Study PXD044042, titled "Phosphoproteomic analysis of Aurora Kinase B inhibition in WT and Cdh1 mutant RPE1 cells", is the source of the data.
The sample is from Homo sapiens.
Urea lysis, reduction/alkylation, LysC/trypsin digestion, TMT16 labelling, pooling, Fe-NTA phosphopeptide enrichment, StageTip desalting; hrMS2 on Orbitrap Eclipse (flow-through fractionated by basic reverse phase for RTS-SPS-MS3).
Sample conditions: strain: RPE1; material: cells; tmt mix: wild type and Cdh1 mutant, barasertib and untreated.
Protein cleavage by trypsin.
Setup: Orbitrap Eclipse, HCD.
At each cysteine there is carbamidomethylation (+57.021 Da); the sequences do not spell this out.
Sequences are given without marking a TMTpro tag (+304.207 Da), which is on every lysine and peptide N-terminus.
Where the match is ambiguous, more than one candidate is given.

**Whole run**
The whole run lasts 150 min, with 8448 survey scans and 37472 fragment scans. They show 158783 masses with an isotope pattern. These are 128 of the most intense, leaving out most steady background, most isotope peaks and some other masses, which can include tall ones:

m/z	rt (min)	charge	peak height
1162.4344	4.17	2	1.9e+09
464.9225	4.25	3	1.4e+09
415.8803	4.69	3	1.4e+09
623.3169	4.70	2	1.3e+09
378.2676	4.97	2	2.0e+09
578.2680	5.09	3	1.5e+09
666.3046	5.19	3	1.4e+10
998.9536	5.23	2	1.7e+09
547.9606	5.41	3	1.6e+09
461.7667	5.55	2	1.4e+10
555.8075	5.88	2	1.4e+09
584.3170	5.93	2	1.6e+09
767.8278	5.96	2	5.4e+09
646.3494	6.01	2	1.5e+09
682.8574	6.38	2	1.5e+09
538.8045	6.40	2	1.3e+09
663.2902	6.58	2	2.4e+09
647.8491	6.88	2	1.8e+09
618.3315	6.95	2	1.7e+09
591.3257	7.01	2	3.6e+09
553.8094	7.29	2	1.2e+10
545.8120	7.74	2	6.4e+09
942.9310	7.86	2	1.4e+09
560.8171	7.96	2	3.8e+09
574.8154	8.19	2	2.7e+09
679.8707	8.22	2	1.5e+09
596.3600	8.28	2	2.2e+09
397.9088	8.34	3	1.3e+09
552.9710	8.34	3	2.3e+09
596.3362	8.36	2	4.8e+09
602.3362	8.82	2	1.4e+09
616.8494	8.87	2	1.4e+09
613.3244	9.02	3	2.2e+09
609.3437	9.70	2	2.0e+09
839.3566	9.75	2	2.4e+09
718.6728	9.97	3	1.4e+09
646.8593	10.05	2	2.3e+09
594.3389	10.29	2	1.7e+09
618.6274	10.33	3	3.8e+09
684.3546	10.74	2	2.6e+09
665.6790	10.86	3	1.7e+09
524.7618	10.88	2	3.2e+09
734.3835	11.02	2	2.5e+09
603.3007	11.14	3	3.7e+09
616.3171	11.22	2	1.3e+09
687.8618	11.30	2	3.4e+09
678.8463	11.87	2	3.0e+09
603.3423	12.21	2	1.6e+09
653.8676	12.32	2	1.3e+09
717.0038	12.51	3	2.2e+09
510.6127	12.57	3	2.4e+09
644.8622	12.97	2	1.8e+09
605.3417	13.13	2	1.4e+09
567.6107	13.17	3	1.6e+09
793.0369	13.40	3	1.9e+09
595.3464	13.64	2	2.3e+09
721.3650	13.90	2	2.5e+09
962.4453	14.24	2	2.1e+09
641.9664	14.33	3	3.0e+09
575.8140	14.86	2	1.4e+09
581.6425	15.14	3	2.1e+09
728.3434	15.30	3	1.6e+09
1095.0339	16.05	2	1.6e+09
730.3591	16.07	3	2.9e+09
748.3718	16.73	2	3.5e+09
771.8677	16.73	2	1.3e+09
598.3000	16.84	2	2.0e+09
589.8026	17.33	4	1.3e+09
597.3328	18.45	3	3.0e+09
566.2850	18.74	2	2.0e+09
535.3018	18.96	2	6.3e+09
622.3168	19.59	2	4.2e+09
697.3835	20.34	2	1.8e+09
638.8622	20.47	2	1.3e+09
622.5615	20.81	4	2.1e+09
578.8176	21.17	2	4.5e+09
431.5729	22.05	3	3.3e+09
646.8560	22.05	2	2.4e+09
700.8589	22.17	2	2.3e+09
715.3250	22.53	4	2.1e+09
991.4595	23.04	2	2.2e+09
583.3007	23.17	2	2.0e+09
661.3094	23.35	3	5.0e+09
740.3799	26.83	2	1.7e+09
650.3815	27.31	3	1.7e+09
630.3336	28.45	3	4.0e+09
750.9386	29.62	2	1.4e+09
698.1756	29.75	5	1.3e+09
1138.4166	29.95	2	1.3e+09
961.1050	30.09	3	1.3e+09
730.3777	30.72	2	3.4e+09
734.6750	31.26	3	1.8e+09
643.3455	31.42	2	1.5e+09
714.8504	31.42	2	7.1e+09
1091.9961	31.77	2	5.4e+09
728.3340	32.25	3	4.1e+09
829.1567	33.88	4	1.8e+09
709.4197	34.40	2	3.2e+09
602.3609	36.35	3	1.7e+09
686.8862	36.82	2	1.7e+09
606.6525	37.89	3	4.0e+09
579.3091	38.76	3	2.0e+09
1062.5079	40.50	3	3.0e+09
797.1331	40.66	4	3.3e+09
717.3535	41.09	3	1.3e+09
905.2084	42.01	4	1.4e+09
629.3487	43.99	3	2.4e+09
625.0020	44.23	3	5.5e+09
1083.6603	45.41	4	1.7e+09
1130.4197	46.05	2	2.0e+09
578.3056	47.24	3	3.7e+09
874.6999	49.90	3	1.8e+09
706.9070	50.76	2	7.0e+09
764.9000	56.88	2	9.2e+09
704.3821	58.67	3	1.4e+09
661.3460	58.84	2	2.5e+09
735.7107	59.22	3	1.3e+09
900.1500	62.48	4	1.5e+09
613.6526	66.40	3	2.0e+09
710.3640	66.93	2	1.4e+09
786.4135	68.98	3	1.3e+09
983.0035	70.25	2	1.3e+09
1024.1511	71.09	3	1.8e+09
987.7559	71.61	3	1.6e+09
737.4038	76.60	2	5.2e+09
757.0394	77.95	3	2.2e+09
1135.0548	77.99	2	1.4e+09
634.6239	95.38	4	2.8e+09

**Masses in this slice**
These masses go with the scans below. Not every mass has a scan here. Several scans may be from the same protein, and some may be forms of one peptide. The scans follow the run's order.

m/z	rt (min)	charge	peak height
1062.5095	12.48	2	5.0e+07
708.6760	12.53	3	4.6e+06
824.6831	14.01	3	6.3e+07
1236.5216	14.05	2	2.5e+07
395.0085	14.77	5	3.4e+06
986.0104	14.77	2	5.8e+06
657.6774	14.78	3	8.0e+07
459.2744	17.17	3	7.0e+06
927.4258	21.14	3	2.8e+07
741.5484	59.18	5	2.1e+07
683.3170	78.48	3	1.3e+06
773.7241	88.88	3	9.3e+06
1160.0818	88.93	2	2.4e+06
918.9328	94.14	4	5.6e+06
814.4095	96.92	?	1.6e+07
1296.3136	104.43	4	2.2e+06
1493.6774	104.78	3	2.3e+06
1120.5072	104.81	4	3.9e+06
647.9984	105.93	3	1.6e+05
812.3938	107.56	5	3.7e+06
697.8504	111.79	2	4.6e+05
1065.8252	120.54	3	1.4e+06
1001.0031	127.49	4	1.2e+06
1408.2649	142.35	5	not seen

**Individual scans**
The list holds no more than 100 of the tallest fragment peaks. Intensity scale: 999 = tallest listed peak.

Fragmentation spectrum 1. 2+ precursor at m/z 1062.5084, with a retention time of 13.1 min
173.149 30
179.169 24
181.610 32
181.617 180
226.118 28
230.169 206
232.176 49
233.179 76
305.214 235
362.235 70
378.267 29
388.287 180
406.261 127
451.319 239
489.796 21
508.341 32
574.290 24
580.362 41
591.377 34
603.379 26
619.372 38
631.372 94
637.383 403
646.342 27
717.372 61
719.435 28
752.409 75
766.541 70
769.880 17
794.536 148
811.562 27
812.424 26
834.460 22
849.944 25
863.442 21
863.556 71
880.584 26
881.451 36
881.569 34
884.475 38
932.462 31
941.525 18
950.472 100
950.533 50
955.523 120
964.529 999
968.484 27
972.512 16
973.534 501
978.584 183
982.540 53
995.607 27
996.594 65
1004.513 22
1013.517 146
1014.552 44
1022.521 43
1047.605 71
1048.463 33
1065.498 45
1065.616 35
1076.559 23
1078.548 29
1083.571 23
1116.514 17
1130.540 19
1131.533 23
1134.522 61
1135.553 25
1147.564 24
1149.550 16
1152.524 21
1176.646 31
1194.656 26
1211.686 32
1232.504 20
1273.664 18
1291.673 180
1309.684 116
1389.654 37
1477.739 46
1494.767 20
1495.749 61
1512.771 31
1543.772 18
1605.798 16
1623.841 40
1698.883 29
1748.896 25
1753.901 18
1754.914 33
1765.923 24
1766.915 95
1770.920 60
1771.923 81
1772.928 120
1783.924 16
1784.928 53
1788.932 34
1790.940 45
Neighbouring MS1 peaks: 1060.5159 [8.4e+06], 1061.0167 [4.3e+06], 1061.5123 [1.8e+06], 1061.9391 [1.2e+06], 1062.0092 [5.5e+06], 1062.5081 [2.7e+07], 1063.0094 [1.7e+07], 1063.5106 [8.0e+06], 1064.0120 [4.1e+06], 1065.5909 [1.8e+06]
Peak assignments: {"y1": 451.319, "y2": 580.362, "y3": 637.383, "y4": 752.409, "y5": 881.451, "b1": 362.235, "b2": 794.536, "b4": 1076.559, "y3-H2O": 619.372, "y5-H2O": 863.442, "y6-H3PO4": 950.472, "y7-H3PO4": 1065.498, "y8-H3PO4": 1232.504, "b3-H3PO4": 863.556, "b4-H3PO4": 978.584, "b7-H3PO4": 1389.654, "a2": 766.541, "prec-H3PO4²⁺": 1013.517, "tag ion": 305.214}
Peptide: GKS[Phospho]DS[Phospho]EDGEK
Confidence: 99%

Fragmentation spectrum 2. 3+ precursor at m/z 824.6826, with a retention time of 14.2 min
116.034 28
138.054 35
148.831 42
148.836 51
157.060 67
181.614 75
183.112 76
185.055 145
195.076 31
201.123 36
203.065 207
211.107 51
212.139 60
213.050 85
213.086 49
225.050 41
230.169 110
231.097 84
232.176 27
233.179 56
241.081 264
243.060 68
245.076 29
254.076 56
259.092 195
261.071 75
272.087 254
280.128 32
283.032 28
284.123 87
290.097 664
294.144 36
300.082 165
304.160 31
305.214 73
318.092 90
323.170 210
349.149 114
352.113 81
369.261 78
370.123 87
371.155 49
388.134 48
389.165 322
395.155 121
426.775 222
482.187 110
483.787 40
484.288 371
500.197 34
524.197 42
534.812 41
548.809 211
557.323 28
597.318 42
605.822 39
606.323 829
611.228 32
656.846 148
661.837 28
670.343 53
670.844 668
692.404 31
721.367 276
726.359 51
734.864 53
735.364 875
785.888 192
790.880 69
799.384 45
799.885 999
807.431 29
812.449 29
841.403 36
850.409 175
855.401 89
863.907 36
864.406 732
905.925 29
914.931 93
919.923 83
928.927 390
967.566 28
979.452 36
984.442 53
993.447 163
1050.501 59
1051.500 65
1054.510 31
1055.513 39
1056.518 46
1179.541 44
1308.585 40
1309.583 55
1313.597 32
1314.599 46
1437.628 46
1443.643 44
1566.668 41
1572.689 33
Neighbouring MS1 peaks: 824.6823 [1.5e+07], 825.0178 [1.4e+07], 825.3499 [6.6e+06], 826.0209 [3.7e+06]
Peak assignments: {"b1²⁺": 369.261, "b2²⁺": 426.775, "b3": 967.566, "b3²⁺": 484.288, "b4²⁺": 548.809, "b5²⁺": 606.323, "b6²⁺": 670.844, "b7²⁺": 735.364, "b8²⁺": 799.885, "b9²⁺": 864.406, "b10²⁺": 928.927, "b11²⁺": 993.447, "y2-H2O": 203.065, "y3-H3PO4": 290.097, "y4-H3PO4": 389.165, "b5-H2O²⁺": 597.318, "b6-H2O²⁺": 661.837, "b7-H2O²⁺": 726.359, "b8-H2O²⁺": 790.880, "b9-H2O²⁺": 855.401, "b10-H2O²⁺": 919.923, "b11-H2O²⁺": 984.442, "internal EE-CO": 231.097, "internal EE-H2O": 241.081, "internal DE": 245.076, "internal EE": 259.092, "internal S[Phospho]D": 283.032, "internal EEE-H2O": 370.123, "internal EEE": 388.134, "tag ion": 305.214}
Peptide: KDDEDEEEEEEVS[Phospho]DS
Confidence: 85%
Alternative assignments: KDDEDEEEEEEVSDS[Phospho] (prob. 15%)

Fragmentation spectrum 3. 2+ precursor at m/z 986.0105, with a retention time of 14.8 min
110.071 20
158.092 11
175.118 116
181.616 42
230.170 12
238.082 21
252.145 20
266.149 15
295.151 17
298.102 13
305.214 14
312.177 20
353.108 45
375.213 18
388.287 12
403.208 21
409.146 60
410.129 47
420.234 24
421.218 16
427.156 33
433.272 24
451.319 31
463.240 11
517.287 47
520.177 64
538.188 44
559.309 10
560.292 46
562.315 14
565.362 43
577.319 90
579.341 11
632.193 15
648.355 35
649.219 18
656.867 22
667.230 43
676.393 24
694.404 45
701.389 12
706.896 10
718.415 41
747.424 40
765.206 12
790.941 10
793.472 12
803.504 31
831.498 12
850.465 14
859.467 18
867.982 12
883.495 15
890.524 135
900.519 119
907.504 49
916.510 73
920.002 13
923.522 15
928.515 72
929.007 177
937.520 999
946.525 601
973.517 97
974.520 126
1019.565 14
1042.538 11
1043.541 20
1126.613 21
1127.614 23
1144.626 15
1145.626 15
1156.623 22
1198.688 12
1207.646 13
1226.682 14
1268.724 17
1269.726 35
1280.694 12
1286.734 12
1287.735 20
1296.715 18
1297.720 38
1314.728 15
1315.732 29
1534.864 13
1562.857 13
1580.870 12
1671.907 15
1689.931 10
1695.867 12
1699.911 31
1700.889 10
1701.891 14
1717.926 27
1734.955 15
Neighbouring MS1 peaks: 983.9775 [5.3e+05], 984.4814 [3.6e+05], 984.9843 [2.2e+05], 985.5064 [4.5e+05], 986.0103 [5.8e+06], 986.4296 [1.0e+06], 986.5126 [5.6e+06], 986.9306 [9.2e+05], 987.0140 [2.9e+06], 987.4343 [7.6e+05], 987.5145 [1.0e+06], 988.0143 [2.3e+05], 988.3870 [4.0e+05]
Peak assignments: {"y1": 175.118, "y2": 312.177, "y5": 577.319, "y6": 648.355, "y7": 747.424, "y9": 973.517, "b1": 433.272, "b2": 562.315, "b3": 718.415, "b4": 831.498, "y1-NH3": 158.092, "y2-NH3": 295.151, "y4-NH3": 463.240, "y5-NH3": 560.292, "y10-H3PO4": 1042.538, "b3-NH3": 701.389, "b5-H3PO4": 900.519, "b7-H3PO4": 1126.613, "b9-H3PO4": 1296.715, "a4": 803.504, "imm(H)": 110.071, "tag ion": 305.214, "b7-H3PO4 13C": 1127.614}
Peptide: QERLS[Phospho]PEVAPPAHR
Confidence: 99%

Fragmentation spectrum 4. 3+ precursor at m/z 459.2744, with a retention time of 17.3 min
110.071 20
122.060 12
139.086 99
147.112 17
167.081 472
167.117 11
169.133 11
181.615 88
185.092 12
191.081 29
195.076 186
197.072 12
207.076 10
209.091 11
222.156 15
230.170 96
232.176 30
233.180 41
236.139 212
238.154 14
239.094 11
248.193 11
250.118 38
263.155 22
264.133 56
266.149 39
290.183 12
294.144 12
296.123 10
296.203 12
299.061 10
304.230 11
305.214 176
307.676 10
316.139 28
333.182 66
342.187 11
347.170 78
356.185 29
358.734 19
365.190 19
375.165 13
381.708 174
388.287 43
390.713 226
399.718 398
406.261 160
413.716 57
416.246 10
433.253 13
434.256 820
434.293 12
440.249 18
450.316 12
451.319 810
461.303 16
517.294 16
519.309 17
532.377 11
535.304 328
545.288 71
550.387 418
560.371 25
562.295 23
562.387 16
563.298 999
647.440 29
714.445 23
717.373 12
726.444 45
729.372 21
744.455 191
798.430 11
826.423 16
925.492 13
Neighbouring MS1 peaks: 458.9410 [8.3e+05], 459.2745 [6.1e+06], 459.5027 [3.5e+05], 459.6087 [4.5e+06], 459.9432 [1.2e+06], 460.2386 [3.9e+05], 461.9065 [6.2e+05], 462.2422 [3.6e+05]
Peak assignments: {"y1": 451.319, "y2": 550.387, "b1": 434.256, "b2": 535.304, "b5": 826.423, "b6": 925.492, "y1-NH3": 434.293, "y2-H2O": 532.377, "b2-H2O": 517.294, "a1": 406.261, "a5": 798.430, "tag ion": 305.214}
Peptide: ETGFSVK
Confidence: 90%

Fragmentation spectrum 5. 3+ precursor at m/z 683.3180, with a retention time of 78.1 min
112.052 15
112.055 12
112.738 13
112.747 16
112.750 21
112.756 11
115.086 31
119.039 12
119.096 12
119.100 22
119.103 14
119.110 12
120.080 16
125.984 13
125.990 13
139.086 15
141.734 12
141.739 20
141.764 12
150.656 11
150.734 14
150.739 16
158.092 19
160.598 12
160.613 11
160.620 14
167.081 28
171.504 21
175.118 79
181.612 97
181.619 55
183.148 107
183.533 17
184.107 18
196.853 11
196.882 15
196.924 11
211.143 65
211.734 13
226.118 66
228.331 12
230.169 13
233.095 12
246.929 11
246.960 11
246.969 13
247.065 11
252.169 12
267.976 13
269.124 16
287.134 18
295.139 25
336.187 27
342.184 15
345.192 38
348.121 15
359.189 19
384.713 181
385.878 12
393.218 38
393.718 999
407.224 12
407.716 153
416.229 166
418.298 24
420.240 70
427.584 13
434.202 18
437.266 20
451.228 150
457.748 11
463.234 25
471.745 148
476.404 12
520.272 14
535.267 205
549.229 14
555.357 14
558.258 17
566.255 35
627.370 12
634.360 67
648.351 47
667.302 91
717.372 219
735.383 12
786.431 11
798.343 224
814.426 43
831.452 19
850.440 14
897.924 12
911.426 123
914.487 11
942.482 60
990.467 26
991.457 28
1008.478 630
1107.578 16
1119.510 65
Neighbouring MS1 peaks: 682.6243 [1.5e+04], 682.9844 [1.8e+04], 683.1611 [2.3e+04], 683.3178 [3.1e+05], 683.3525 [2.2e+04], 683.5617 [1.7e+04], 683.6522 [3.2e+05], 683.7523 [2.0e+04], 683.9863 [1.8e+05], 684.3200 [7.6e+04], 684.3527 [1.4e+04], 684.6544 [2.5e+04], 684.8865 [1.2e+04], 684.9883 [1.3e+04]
Peak assignments: {"y1": 175.118, "y3": 451.228, "y3²⁺": 226.118, "y4": 566.255, "y5": 667.302, "y6": 798.343, "y7": 911.426, "y8": 1008.478, "b1": 420.240, "b2": 535.267, "b3": 648.351, "y1-NH3": 158.092, "y2-NH3": 287.134, "y3-NH3": 434.202, "y4-NH3": 549.229, "y8-H2O": 990.467, "y8-NH3": 991.457, "b4-H3PO4": 717.372, "b5-H3PO4": 814.426, "b6-H3PO4": 942.482, "b7-H2O": 1119.510, "internal PL-CO": 183.148, "internal PL": 211.143, "internal MT": 233.095, "internal PLM": 342.184, "internal MTD": 348.121, "internal PLMTD": 558.258, "imm(F)": 120.080}
Peptide: DDLS[Phospho]PQPLMTDFER
Confidence: 99%

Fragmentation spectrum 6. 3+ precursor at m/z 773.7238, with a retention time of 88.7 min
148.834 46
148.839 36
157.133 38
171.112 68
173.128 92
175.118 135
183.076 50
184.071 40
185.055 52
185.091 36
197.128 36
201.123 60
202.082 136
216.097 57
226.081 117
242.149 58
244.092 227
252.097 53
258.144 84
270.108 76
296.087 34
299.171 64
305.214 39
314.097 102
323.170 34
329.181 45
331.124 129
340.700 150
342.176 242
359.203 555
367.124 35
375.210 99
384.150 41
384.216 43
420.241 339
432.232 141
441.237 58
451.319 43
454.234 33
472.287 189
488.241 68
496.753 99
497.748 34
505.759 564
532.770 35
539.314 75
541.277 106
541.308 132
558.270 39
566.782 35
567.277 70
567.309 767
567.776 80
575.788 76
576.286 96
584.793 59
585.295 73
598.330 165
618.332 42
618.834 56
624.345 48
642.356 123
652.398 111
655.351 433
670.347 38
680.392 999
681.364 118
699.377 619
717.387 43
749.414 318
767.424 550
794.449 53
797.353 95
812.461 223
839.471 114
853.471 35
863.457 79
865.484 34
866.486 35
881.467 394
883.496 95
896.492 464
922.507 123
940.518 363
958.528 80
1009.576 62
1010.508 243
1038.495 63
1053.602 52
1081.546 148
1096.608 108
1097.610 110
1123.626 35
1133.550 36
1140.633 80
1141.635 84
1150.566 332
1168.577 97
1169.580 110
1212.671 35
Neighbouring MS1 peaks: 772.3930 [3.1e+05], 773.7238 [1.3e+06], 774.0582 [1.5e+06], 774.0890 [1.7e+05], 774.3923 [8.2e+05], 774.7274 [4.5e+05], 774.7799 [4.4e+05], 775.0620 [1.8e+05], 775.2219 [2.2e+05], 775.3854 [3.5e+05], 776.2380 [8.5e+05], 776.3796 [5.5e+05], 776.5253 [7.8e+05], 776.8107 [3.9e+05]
Peak assignments: {"y1": 175.118, "y3": 359.203, "y4": 472.287, "y7": 797.353, "y10": 1038.495, "b1": 420.241, "b2": 567.309, "b3": 680.392, "b4": 767.424, "b5": 881.467, "b6": 1010.508, "b7": 1081.546, "b8": 1168.577, "y3-NH3": 342.176, "y5-H3PO4": 541.308, "y6-H3PO4": 642.356, "y7-H3PO4": 699.377, "y8-H3PO4": 812.461, "y9-H3PO4": 883.496, "y10-H3PO4": 940.518, "y11-H3PO4": 1053.602, "y11-NH3²⁺": 567.776, "y12-H3PO4": 1140.633, "b4-H2O": 749.414, "b5-H2O": 863.457, "b8-H2O": 1150.566, "a2": 539.314, "a3": 652.398, "a5": 853.471, "internal LG": 171.112, "internal LS-CO": 173.128, "internal SN-H2O": 184.071, "internal PS": 185.091, "internal LS": 201.123, "internal SN": 202.082, "internal NE-CO": 216.097, "internal NE-H2O": 226.081, "internal LGA": 242.149, "internal NE": 244.092, "internal SLG": 258.144, "internal GAIG": 299.171, "internal ASLG": 329.181, "internal SNE": 331.124, "tag ion": 305.214, "y12-H3PO4 13C": 1141.635, "b8 13C": 1169.580}
Peptide: DFLSNEASLGAIGTS[Phospho]LPSR
Confidence: 95%

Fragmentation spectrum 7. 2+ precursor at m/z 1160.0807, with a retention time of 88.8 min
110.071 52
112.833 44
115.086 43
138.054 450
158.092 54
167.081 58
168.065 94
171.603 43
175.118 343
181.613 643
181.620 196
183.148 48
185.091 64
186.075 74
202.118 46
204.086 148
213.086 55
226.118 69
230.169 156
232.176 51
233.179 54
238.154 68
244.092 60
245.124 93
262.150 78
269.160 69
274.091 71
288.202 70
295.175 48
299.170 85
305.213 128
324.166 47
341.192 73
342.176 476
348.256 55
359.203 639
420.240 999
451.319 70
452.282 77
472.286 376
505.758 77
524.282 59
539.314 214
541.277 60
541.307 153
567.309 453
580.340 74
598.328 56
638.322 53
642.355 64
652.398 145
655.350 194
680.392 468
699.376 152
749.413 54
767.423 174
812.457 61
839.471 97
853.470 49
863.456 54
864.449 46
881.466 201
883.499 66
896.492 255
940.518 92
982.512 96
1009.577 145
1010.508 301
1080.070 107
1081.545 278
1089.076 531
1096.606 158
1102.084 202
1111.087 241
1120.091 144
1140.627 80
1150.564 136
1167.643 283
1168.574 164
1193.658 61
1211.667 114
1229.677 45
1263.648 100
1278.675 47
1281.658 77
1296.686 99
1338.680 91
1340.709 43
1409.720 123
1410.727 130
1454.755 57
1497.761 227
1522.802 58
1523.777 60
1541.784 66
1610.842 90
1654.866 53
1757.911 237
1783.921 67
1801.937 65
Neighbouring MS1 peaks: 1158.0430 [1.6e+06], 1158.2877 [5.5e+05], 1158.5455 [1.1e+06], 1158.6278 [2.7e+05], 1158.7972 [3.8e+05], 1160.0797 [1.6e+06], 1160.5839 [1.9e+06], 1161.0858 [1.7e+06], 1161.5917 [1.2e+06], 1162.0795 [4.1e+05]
Same neutral mass as scan 6, in a different charge state and at about the same time. Recurring here: scan 6's b4, b5, b6, b7, b8, y1, y3 and y4.
Peak assignments: {"y1": 175.118, "y2": 262.150, "y3": 359.203, "y4": 472.286, "b1": 420.240, "b2": 567.309, "b3": 680.392, "b4": 767.423, "b5": 881.466, "b6": 1010.508, "b7": 1081.545, "b8": 1168.574, "b9": 1281.658, "b10": 1338.680, "b11": 1409.720, "b12": 1522.802, "y1-NH3": 158.092, "y2-NH3": 245.124, "y3-H2O": 341.192, "y3-NH3": 342.176, "y5-H3PO4": 541.307, "y6-H3PO4": 642.355, "y7-H3PO4": 699.376, "y8-H3PO4": 812.457, "y9-H3PO4": 883.499, "y10-H3PO4": 940.518, "y12-H3PO4": 1140.627, "y13-H3PO4": 1211.667, "y14-H3PO4": 1340.709, "y15-H3PO4": 1454.755, "y16-H3PO4": 1541.784, "y17-H3PO4": 1654.866, "y18-H3PO4": 1801.937, "b4-H2O": 749.413, "b5-H2O": 863.456, "b8-H2O": 1150.564, "b9-H2O": 1263.648, "a2": 539.314, "a3": 652.398, "a5": 853.470, "a6": 982.512, "prec-H3PO4²⁺": 1111.087, "internal PS-H2O": 167.081, "internal PS": 185.091, "internal NE": 244.092, "internal GAIG": 299.170, "tag ion": 305.213, "b11 13C": 1410.727}
Peptide: DFLSNEASLGAIGTS[Phospho]LPSR
Confidence: 95%

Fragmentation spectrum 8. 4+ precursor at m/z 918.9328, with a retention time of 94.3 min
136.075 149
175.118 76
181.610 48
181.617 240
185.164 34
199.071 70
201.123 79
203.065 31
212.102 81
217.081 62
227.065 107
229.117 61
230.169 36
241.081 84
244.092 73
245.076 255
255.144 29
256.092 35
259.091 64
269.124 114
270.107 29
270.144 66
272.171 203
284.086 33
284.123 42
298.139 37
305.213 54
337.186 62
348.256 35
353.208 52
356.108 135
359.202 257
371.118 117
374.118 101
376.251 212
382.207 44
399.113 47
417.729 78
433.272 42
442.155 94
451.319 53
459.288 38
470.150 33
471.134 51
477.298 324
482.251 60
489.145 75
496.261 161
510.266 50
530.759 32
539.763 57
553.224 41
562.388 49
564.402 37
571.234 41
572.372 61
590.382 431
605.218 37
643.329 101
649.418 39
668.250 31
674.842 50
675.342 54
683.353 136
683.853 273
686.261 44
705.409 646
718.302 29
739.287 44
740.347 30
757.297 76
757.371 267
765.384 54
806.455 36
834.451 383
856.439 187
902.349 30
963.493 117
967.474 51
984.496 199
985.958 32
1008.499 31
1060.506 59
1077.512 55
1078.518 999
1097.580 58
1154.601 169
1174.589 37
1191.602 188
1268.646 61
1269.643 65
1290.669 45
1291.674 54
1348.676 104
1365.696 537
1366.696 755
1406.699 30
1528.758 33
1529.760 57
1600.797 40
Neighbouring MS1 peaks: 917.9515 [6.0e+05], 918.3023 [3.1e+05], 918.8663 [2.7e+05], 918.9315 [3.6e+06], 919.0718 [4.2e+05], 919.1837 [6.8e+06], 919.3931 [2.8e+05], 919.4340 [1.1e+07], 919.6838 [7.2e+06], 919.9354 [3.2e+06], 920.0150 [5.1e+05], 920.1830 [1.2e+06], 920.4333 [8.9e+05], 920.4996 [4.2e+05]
Peak assignments: {"y1": 175.118, "y2": 272.171, "y3": 359.202, "y4": 496.261, "y5": 643.329, "y6": 757.371, "y7": 856.439, "y8": 984.496, "y9": 1097.580, "y10": 1154.601, "y11": 1268.646, "y12": 1365.696, "y12²⁺": 683.353, "y13": 1528.758, "b1": 376.251, "b2": 477.298, "b3": 590.382, "b4": 705.409, "b5": 834.451, "b6": 963.493, "b7": 1078.518, "b8": 1191.602, "b9": 1290.669, "y2-NH3": 255.144, "y6-NH3": 740.347, "y8-NH3": 967.474, "y12-NH3": 1348.676, "y12-NH3²⁺": 674.842, "y18-NH3²⁺": 985.958, "b2-H2O": 459.288, "b3-H2O": 572.372, "b7-H2O": 1060.506, "a1": 348.256, "a3": 562.388, "a5": 806.455, "internal SE-H2O": 199.071, "internal LS": 201.123, "internal PN": 212.102, "internal SE": 217.081, "internal DE-H2O": 227.065, "internal LD": 229.117, "internal EE-H2O": 241.081, "internal GDA": 244.092, "internal DE": 245.076, "internal EE": 259.091, "internal PNG": 269.124, "internal DEE-H2O": 356.108, "internal DEE": 374.118, "internal PNGL": 382.207, "internal DEED": 489.145, "internal PNGLQ": 510.266, "imm(Y)": 136.075, "tag ion": 305.213, "y12-NH3²⁺ 13C": 675.342, "y11 13C": 1269.643, "b9 13C": 1291.674, "y12 13C": 1366.696, "y13 13C": 1529.760}
Peptide: ATLDEEDLVDS[Phospho]LSEGDAYPNGLQVNFHSPR
Confidence: 55%
Alternative assignments: ATLDEEDLVDSLS[Phospho]EGDAYPNGLQVNFHSPR (prob. 40%)

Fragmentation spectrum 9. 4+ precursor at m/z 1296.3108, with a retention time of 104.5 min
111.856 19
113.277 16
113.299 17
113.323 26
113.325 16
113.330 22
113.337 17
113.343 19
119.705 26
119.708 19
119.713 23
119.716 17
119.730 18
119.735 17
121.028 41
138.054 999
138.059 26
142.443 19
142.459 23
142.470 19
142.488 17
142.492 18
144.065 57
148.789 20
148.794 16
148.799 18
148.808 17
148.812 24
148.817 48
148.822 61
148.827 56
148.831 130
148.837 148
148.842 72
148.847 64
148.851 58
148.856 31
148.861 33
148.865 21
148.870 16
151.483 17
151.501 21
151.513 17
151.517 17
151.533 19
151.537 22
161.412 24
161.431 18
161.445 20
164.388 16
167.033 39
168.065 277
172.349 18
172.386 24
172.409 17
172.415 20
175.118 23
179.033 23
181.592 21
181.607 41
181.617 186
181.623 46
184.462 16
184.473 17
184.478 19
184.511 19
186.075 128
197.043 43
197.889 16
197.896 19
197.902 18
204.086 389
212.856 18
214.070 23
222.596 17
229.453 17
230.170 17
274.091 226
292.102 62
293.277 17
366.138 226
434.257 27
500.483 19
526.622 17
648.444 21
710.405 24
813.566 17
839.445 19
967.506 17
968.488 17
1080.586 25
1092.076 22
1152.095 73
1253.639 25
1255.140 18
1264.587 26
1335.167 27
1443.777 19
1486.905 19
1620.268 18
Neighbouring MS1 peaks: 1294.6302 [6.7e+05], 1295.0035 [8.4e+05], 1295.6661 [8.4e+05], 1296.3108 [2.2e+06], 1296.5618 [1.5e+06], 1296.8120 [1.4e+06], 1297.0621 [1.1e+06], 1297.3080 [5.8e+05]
Peak assignments: {"y1": 175.118, "b1": 434.257, "b3": 710.405, "b4": 839.445, "b5": 967.506, "b6": 1080.586, "HexNAc fragment oxonium": 138.054, "HexNAc fragment oxonium": 144.065, "HexNAc-2H2O oxonium": 168.065, "HexNAc-H2O oxonium": 186.075, "HexNAc oxonium": 204.086, "NeuAc-H2O oxonium": 274.091, "NeuAc oxonium": 292.102, "HexHexNAc oxonium": 366.138, "Y1²⁺": 1152.095, "Y2²⁺": 1253.639}
Peptide: EYLEQISTLINTTDR, glycosylated (about 3082 Da of glycan, composition uncertain)
Confidence: 90%

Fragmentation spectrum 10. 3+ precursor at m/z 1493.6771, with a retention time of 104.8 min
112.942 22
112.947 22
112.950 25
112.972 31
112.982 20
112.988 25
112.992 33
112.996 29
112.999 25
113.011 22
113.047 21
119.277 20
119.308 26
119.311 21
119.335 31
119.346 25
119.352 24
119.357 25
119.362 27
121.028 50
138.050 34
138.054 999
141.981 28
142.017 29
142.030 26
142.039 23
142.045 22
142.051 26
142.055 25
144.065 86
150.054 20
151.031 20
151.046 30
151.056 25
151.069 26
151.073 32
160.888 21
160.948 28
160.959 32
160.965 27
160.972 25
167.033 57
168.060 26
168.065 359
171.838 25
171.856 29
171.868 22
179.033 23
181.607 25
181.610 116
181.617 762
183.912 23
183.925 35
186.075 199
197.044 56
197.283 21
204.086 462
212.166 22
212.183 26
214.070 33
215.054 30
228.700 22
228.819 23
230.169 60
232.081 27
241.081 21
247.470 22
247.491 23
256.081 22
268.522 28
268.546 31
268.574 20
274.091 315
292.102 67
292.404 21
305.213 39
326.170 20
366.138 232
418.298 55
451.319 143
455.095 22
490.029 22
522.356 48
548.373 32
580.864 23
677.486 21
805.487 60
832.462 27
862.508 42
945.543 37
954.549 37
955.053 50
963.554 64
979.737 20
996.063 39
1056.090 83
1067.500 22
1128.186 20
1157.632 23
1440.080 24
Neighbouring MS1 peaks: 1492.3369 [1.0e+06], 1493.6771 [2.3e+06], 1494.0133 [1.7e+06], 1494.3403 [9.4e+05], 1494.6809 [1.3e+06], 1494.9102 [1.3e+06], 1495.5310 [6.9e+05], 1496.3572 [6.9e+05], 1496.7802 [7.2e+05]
Peak assignments: {"y1": 451.319, "y2": 522.356, "y4": 805.487, "y5": 862.508, "y6": 963.554, "b1": 418.298, "b5": 832.462, "b6": 945.543, "HexNAc fragment oxonium": 138.054, "HexNAc fragment oxonium": 144.065, "HexNAc-2H2O oxonium": 168.065, "HexNAc-H2O oxonium": 186.075, "HexNAc oxonium": 204.086, "NeuAc-H2O oxonium": 274.091, "NeuAc oxonium": 292.102, "HexHexNAc oxonium": 366.138, "Y0²⁺": 954.549, "Y1²⁺": 1056.090, "Y2²⁺": 1157.632, "tag ion": 305.213, "Y0²⁺ 13C": 955.053}
Peptide: LGGWN[Glycan:HexNAc5Hex6NeuAc2]ITGPWAK picked at isotope +1
Confidence: 90%

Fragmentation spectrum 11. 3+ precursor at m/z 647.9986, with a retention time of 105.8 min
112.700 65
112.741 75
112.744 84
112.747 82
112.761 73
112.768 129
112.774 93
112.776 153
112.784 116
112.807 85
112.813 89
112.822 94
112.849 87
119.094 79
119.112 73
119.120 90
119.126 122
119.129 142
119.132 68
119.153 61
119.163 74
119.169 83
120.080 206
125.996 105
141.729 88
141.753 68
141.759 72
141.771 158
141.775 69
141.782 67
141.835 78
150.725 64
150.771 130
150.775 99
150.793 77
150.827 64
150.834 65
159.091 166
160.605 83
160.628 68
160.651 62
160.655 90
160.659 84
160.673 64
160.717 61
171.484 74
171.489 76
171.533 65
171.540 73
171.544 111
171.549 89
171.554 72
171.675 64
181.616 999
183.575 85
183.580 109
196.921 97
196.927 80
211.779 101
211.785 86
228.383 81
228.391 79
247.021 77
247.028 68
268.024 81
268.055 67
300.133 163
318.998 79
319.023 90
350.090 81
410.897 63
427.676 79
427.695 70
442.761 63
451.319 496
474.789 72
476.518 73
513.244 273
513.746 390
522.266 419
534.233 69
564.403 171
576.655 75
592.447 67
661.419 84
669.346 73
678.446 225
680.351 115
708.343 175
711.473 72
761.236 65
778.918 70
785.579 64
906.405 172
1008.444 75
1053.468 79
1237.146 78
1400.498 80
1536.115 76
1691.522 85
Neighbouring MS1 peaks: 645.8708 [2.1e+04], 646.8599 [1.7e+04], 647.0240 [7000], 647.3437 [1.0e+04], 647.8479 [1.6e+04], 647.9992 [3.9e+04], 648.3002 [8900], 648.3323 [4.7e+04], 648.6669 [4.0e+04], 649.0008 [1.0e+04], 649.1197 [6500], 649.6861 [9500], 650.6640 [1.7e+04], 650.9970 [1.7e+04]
Peak assignments: {"y1": 451.319, "y2": 564.403, "y3": 678.446, "b2": 522.266, "b3": 708.343, "y3-NH3": 661.419, "b5-H3PO4": 906.405, "b6-H3PO4": 1053.468, "a3": 680.351, "imm(F)": 120.080, "imm(W)": 159.091}
Peptide: GCWES[Phospho]FLNLK
Confidence: 95%

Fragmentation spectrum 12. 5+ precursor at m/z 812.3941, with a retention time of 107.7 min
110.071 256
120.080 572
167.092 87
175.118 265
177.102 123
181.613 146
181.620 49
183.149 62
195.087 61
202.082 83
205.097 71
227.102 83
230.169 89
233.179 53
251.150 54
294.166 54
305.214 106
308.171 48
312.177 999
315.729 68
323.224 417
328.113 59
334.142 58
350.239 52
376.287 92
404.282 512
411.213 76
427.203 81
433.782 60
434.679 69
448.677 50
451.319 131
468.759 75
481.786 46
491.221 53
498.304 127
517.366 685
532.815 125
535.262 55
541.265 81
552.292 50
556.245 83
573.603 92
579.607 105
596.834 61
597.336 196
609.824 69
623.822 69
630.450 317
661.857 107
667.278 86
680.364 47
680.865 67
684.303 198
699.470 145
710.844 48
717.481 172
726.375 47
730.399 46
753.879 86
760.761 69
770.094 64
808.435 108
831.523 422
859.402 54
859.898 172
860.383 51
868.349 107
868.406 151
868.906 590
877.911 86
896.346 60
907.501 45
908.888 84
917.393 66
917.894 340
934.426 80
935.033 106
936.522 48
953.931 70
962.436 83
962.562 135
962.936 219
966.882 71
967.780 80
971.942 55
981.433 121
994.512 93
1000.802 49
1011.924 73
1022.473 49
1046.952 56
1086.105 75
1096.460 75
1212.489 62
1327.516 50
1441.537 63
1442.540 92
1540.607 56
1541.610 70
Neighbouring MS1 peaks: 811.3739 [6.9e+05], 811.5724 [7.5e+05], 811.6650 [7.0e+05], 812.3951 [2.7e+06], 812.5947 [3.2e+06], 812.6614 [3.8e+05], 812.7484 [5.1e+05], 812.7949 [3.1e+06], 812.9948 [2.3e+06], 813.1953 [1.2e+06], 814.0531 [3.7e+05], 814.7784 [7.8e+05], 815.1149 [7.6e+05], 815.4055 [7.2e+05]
Peak assignments: nothing assigned
Peptide: no peptide assigned

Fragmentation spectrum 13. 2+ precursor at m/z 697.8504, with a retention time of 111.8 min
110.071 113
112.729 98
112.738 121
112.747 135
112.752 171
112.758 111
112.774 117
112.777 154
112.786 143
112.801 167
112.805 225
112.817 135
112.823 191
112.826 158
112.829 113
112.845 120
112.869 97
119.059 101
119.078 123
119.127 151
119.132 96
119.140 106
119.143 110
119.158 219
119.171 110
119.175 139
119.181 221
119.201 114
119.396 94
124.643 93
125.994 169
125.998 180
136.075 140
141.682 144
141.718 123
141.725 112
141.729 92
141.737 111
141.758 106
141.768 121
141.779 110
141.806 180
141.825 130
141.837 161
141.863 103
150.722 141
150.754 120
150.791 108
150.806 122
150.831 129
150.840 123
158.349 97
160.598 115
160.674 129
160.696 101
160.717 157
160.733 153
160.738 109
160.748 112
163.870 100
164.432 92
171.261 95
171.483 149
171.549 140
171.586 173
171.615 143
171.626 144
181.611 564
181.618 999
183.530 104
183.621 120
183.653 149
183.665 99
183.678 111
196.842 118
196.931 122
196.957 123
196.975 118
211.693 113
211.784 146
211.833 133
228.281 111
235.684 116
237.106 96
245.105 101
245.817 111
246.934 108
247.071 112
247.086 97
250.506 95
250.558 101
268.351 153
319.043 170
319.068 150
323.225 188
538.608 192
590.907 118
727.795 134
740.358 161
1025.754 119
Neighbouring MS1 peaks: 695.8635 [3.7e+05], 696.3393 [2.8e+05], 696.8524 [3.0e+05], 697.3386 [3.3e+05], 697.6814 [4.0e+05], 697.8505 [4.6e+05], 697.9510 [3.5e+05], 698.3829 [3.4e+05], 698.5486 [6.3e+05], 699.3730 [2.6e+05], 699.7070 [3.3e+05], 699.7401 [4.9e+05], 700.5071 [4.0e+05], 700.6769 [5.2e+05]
Peak assignments: nothing assigned
Peptide: no peptide assigned

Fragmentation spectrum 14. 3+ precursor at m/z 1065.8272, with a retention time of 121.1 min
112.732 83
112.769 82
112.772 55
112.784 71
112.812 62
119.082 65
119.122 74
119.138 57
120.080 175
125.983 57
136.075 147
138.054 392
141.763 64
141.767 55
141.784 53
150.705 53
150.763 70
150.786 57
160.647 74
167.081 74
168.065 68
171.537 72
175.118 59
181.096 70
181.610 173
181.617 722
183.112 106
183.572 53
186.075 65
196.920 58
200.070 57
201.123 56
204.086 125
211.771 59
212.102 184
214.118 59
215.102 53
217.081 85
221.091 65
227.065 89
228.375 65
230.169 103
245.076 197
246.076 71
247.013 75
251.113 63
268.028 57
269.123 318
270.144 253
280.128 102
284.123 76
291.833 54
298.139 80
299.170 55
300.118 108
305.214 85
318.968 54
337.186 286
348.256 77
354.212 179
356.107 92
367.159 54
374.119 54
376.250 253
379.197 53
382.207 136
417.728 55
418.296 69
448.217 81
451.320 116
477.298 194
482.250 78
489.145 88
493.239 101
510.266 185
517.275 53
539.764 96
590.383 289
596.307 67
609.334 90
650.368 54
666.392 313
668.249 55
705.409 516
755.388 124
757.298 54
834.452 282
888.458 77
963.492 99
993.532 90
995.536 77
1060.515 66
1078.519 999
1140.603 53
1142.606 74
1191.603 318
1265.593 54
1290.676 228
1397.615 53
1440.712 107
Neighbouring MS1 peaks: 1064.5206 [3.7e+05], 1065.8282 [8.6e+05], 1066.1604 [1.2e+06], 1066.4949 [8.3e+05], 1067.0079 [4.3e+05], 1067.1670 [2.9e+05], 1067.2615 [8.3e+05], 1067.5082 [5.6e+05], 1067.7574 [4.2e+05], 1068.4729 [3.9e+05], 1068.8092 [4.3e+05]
Peak assignments: {"y2": 280.128, "y3": 379.197, "y8": 888.458, "b1": 376.250, "b2": 477.298, "b3": 590.383, "b4": 705.409, "b5": 834.452, "b6": 963.492, "b7": 1078.519, "b8": 1191.603, "b9": 1290.676, "b7-H2O": 1060.515, "a1": 348.256, "internal PNG": 269.123, "internal GLQ": 299.170, "internal DEE-H2O": 356.107, "internal DEE": 374.119, "internal PNGL": 382.207, "internal DEED": 489.145, "internal PNGLQ": 510.266, "internal PNGLQV": 609.334, "imm(F)": 120.080, "imm(Y)": 136.075, "tag ion": 305.214}
Peptide: ATLDEEDLVDS[Phospho]LSEGDAYPNGLQVNF
Confidence: 50%
Alternative assignments: ATLDEEDLVDSLS[Phospho]EGDAYPNGLQVNF (prob. 30%); ATLDEEDLVDSLSEGDAY[Phospho]PNGLQVNF (prob. 10%)

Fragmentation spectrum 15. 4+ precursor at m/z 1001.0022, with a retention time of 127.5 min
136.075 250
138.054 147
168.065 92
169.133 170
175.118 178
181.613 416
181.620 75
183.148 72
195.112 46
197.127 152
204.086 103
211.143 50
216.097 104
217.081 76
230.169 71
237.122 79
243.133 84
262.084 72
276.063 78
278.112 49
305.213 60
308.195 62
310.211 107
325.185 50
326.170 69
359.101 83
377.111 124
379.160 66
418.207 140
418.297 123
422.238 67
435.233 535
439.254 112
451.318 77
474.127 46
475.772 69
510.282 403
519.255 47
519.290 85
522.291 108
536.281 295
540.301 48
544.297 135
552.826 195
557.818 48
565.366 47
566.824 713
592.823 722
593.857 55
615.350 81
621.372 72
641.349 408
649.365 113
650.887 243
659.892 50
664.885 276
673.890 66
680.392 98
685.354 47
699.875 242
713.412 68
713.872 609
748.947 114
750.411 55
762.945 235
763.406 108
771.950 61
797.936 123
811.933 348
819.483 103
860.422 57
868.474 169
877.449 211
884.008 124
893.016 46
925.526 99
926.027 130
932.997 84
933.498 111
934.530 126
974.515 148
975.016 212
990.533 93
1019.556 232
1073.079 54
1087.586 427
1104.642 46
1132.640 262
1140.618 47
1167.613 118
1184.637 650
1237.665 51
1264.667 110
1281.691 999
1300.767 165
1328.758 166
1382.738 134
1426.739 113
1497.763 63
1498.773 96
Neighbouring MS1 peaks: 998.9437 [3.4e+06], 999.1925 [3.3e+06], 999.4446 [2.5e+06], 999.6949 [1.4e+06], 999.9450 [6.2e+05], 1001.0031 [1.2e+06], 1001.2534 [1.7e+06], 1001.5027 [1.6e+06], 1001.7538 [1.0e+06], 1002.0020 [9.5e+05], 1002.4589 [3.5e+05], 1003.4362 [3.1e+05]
Peak assignments: {"y1": 175.118, "y3": 435.233, "y4": 536.281, "y5": 649.365, "y5²⁺": 325.185, "y6": 763.406, "y7": 877.449, "y8": 990.533, "y9": 1087.586, "y9²⁺": 544.297, "y10": 1184.637, "y10²⁺": 592.823, "y11": 1281.691, "y11²⁺": 641.349, "y12": 1382.738, "y13": 1497.763, "b1": 418.297, "b2": 565.366, "b3": 680.392, "b5²⁺": 475.772, "b9": 1426.739, "b9²⁺": 713.872, "b11²⁺": 811.933, "b12²⁺": 868.474, "b13²⁺": 932.997, "y3-NH3": 418.207, "y4-NH3": 519.255, "y7-NH3": 860.422, "y10-NH3": 1167.613, "y11-NH3": 1264.667, "b6-H3PO4": 1019.556, "b6-H3PO4²⁺": 510.282, "b7-H3PO4": 1132.640, "b7-H3PO4²⁺": 566.824, "b8-H3PO4²⁺": 615.350, "b9-H3PO4": 1328.758, "b9-H3PO4²⁺": 664.885, "b10-H3PO4²⁺": 713.412, "b11-H3PO4²⁺": 762.945, "b13-H3PO4²⁺": 884.008, "b14-H3PO4²⁺": 934.530, "b14-H2O²⁺": 974.515, "b16-H3PO4²⁺": 1073.079, "internal PV-CO": 169.133, "internal LP-CO": 183.148, "internal PP": 195.112, "internal PV": 197.127, "internal LP": 211.143, "internal NT": 216.097, "internal DT": 217.081, "internal LE": 243.133, "internal TC": 262.084, "internal CD": 276.063, "internal YN": 278.112, "internal PPL": 308.195, "internal LPV": 310.211, "internal TCD-H2O": 359.101, "internal TCD": 377.111, "internal TYN": 379.160, "internal PPLN": 422.238, "internal PVLE": 439.254, "internal PPPLN": 519.290, "internal PVLET": 540.301, "imm(Y)": 136.075, "tag ion": 305.213, "b13²⁺ 13C": 933.498, "b14-H2O²⁺ 13C": 975.016, "y13 13C": 1498.773}
Peptide: LFDRNS[Phospho]LPVPVLETYNTCDTPPPLNNLTPYR
Confidence: 99%

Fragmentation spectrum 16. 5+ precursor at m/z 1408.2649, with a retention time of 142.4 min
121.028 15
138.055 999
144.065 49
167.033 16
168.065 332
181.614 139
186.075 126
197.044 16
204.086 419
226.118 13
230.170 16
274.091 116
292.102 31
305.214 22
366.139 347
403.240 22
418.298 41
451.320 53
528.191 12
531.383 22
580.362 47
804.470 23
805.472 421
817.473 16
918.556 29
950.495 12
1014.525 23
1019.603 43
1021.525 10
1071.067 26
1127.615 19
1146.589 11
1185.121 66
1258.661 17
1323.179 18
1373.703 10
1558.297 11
Peak assignments: nothing assigned
Peptide: not identified

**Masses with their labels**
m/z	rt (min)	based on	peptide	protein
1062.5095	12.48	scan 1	GKS[Phospho]DS[Phospho]EDGEK	AP3B1
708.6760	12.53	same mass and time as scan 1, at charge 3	GKS[Phospho]DS[Phospho]EDGEK	AP3B1
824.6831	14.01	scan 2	KDDEDEEEEEEVS[Phospho]DS (site uncertain)	SNIP1
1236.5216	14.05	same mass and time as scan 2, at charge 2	KDDEDEEEEEEVS[Phospho]DS (site uncertain)	SNIP1
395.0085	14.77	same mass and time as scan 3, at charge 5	QERLS[Phospho]PEVAPPAHR	SNIP1
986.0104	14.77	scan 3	QERLS[Phospho]PEVAPPAHR	SNIP1
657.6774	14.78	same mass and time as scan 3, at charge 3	QERLS[Phospho]PEVAPPAHR	SNIP1
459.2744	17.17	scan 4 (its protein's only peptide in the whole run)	ETGFSVK	PTPN2 (rests on one peptide)
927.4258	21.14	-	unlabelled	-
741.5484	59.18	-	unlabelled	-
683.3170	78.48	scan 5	DDLS[Phospho]PQPLMTDFER	VPS13D
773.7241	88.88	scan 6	DFLSNEASLGAIGTS[Phospho]LPSR	ANKIB1
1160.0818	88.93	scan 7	DFLSNEASLGAIGTS[Phospho]LPSR	ANKIB1
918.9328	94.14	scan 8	ATLDEEDLVDS[Phospho]LSEGDAYPNGLQVNFHSPR (site uncertain)	ECE1
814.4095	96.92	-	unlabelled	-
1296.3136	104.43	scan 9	EYLEQISTLINTTDR, glycosylated (about 3082 Da of glycan, composition uncertain)	ECE1
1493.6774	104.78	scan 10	LGGWN[Glycan:HexNAc5Hex6NeuAc2]ITGPWAK picked at isotope +1	ECE1
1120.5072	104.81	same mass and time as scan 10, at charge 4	LGGWN[Glycan:HexNAc5Hex6NeuAc2]ITGPWAK picked at isotope +1	ECE1
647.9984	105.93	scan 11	GCWES[Phospho]FLNLK	ANKIB1
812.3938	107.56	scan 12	unlabelled	-
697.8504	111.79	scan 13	unlabelled	-
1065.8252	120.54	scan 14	ATLDEEDLVDS[Phospho]LSEGDAYPNGLQVNF (site uncertain)	ECE1
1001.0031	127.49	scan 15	LFDRNS[Phospho]LPVPVLETYNTCDTPPPLNNLTPYR	WASF2
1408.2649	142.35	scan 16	unlabelled	-

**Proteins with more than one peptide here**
- Scans 2 and 3: 2 peptides of Smad nuclear-interacting protein 1 (SNIP1, Q8TAD8). These scans cover residues 31-44 and 382-396 of its 396 residues.
- Scans 6, 7 and 11: 2 peptides of Ankyrin repeat and IBR domain-containing protein 1 (ANKIB1, Q9P2G1). These scans cover residues 358-367 and 877-895 of its 1089 residues.
- Scans 8, 9, 10 and 14: 4 peptides of Endothelin-converting enzyme 1 (ECE1, P42892). These scans cover residues 24-53, 206-217 and 373-387 of its 770 residues.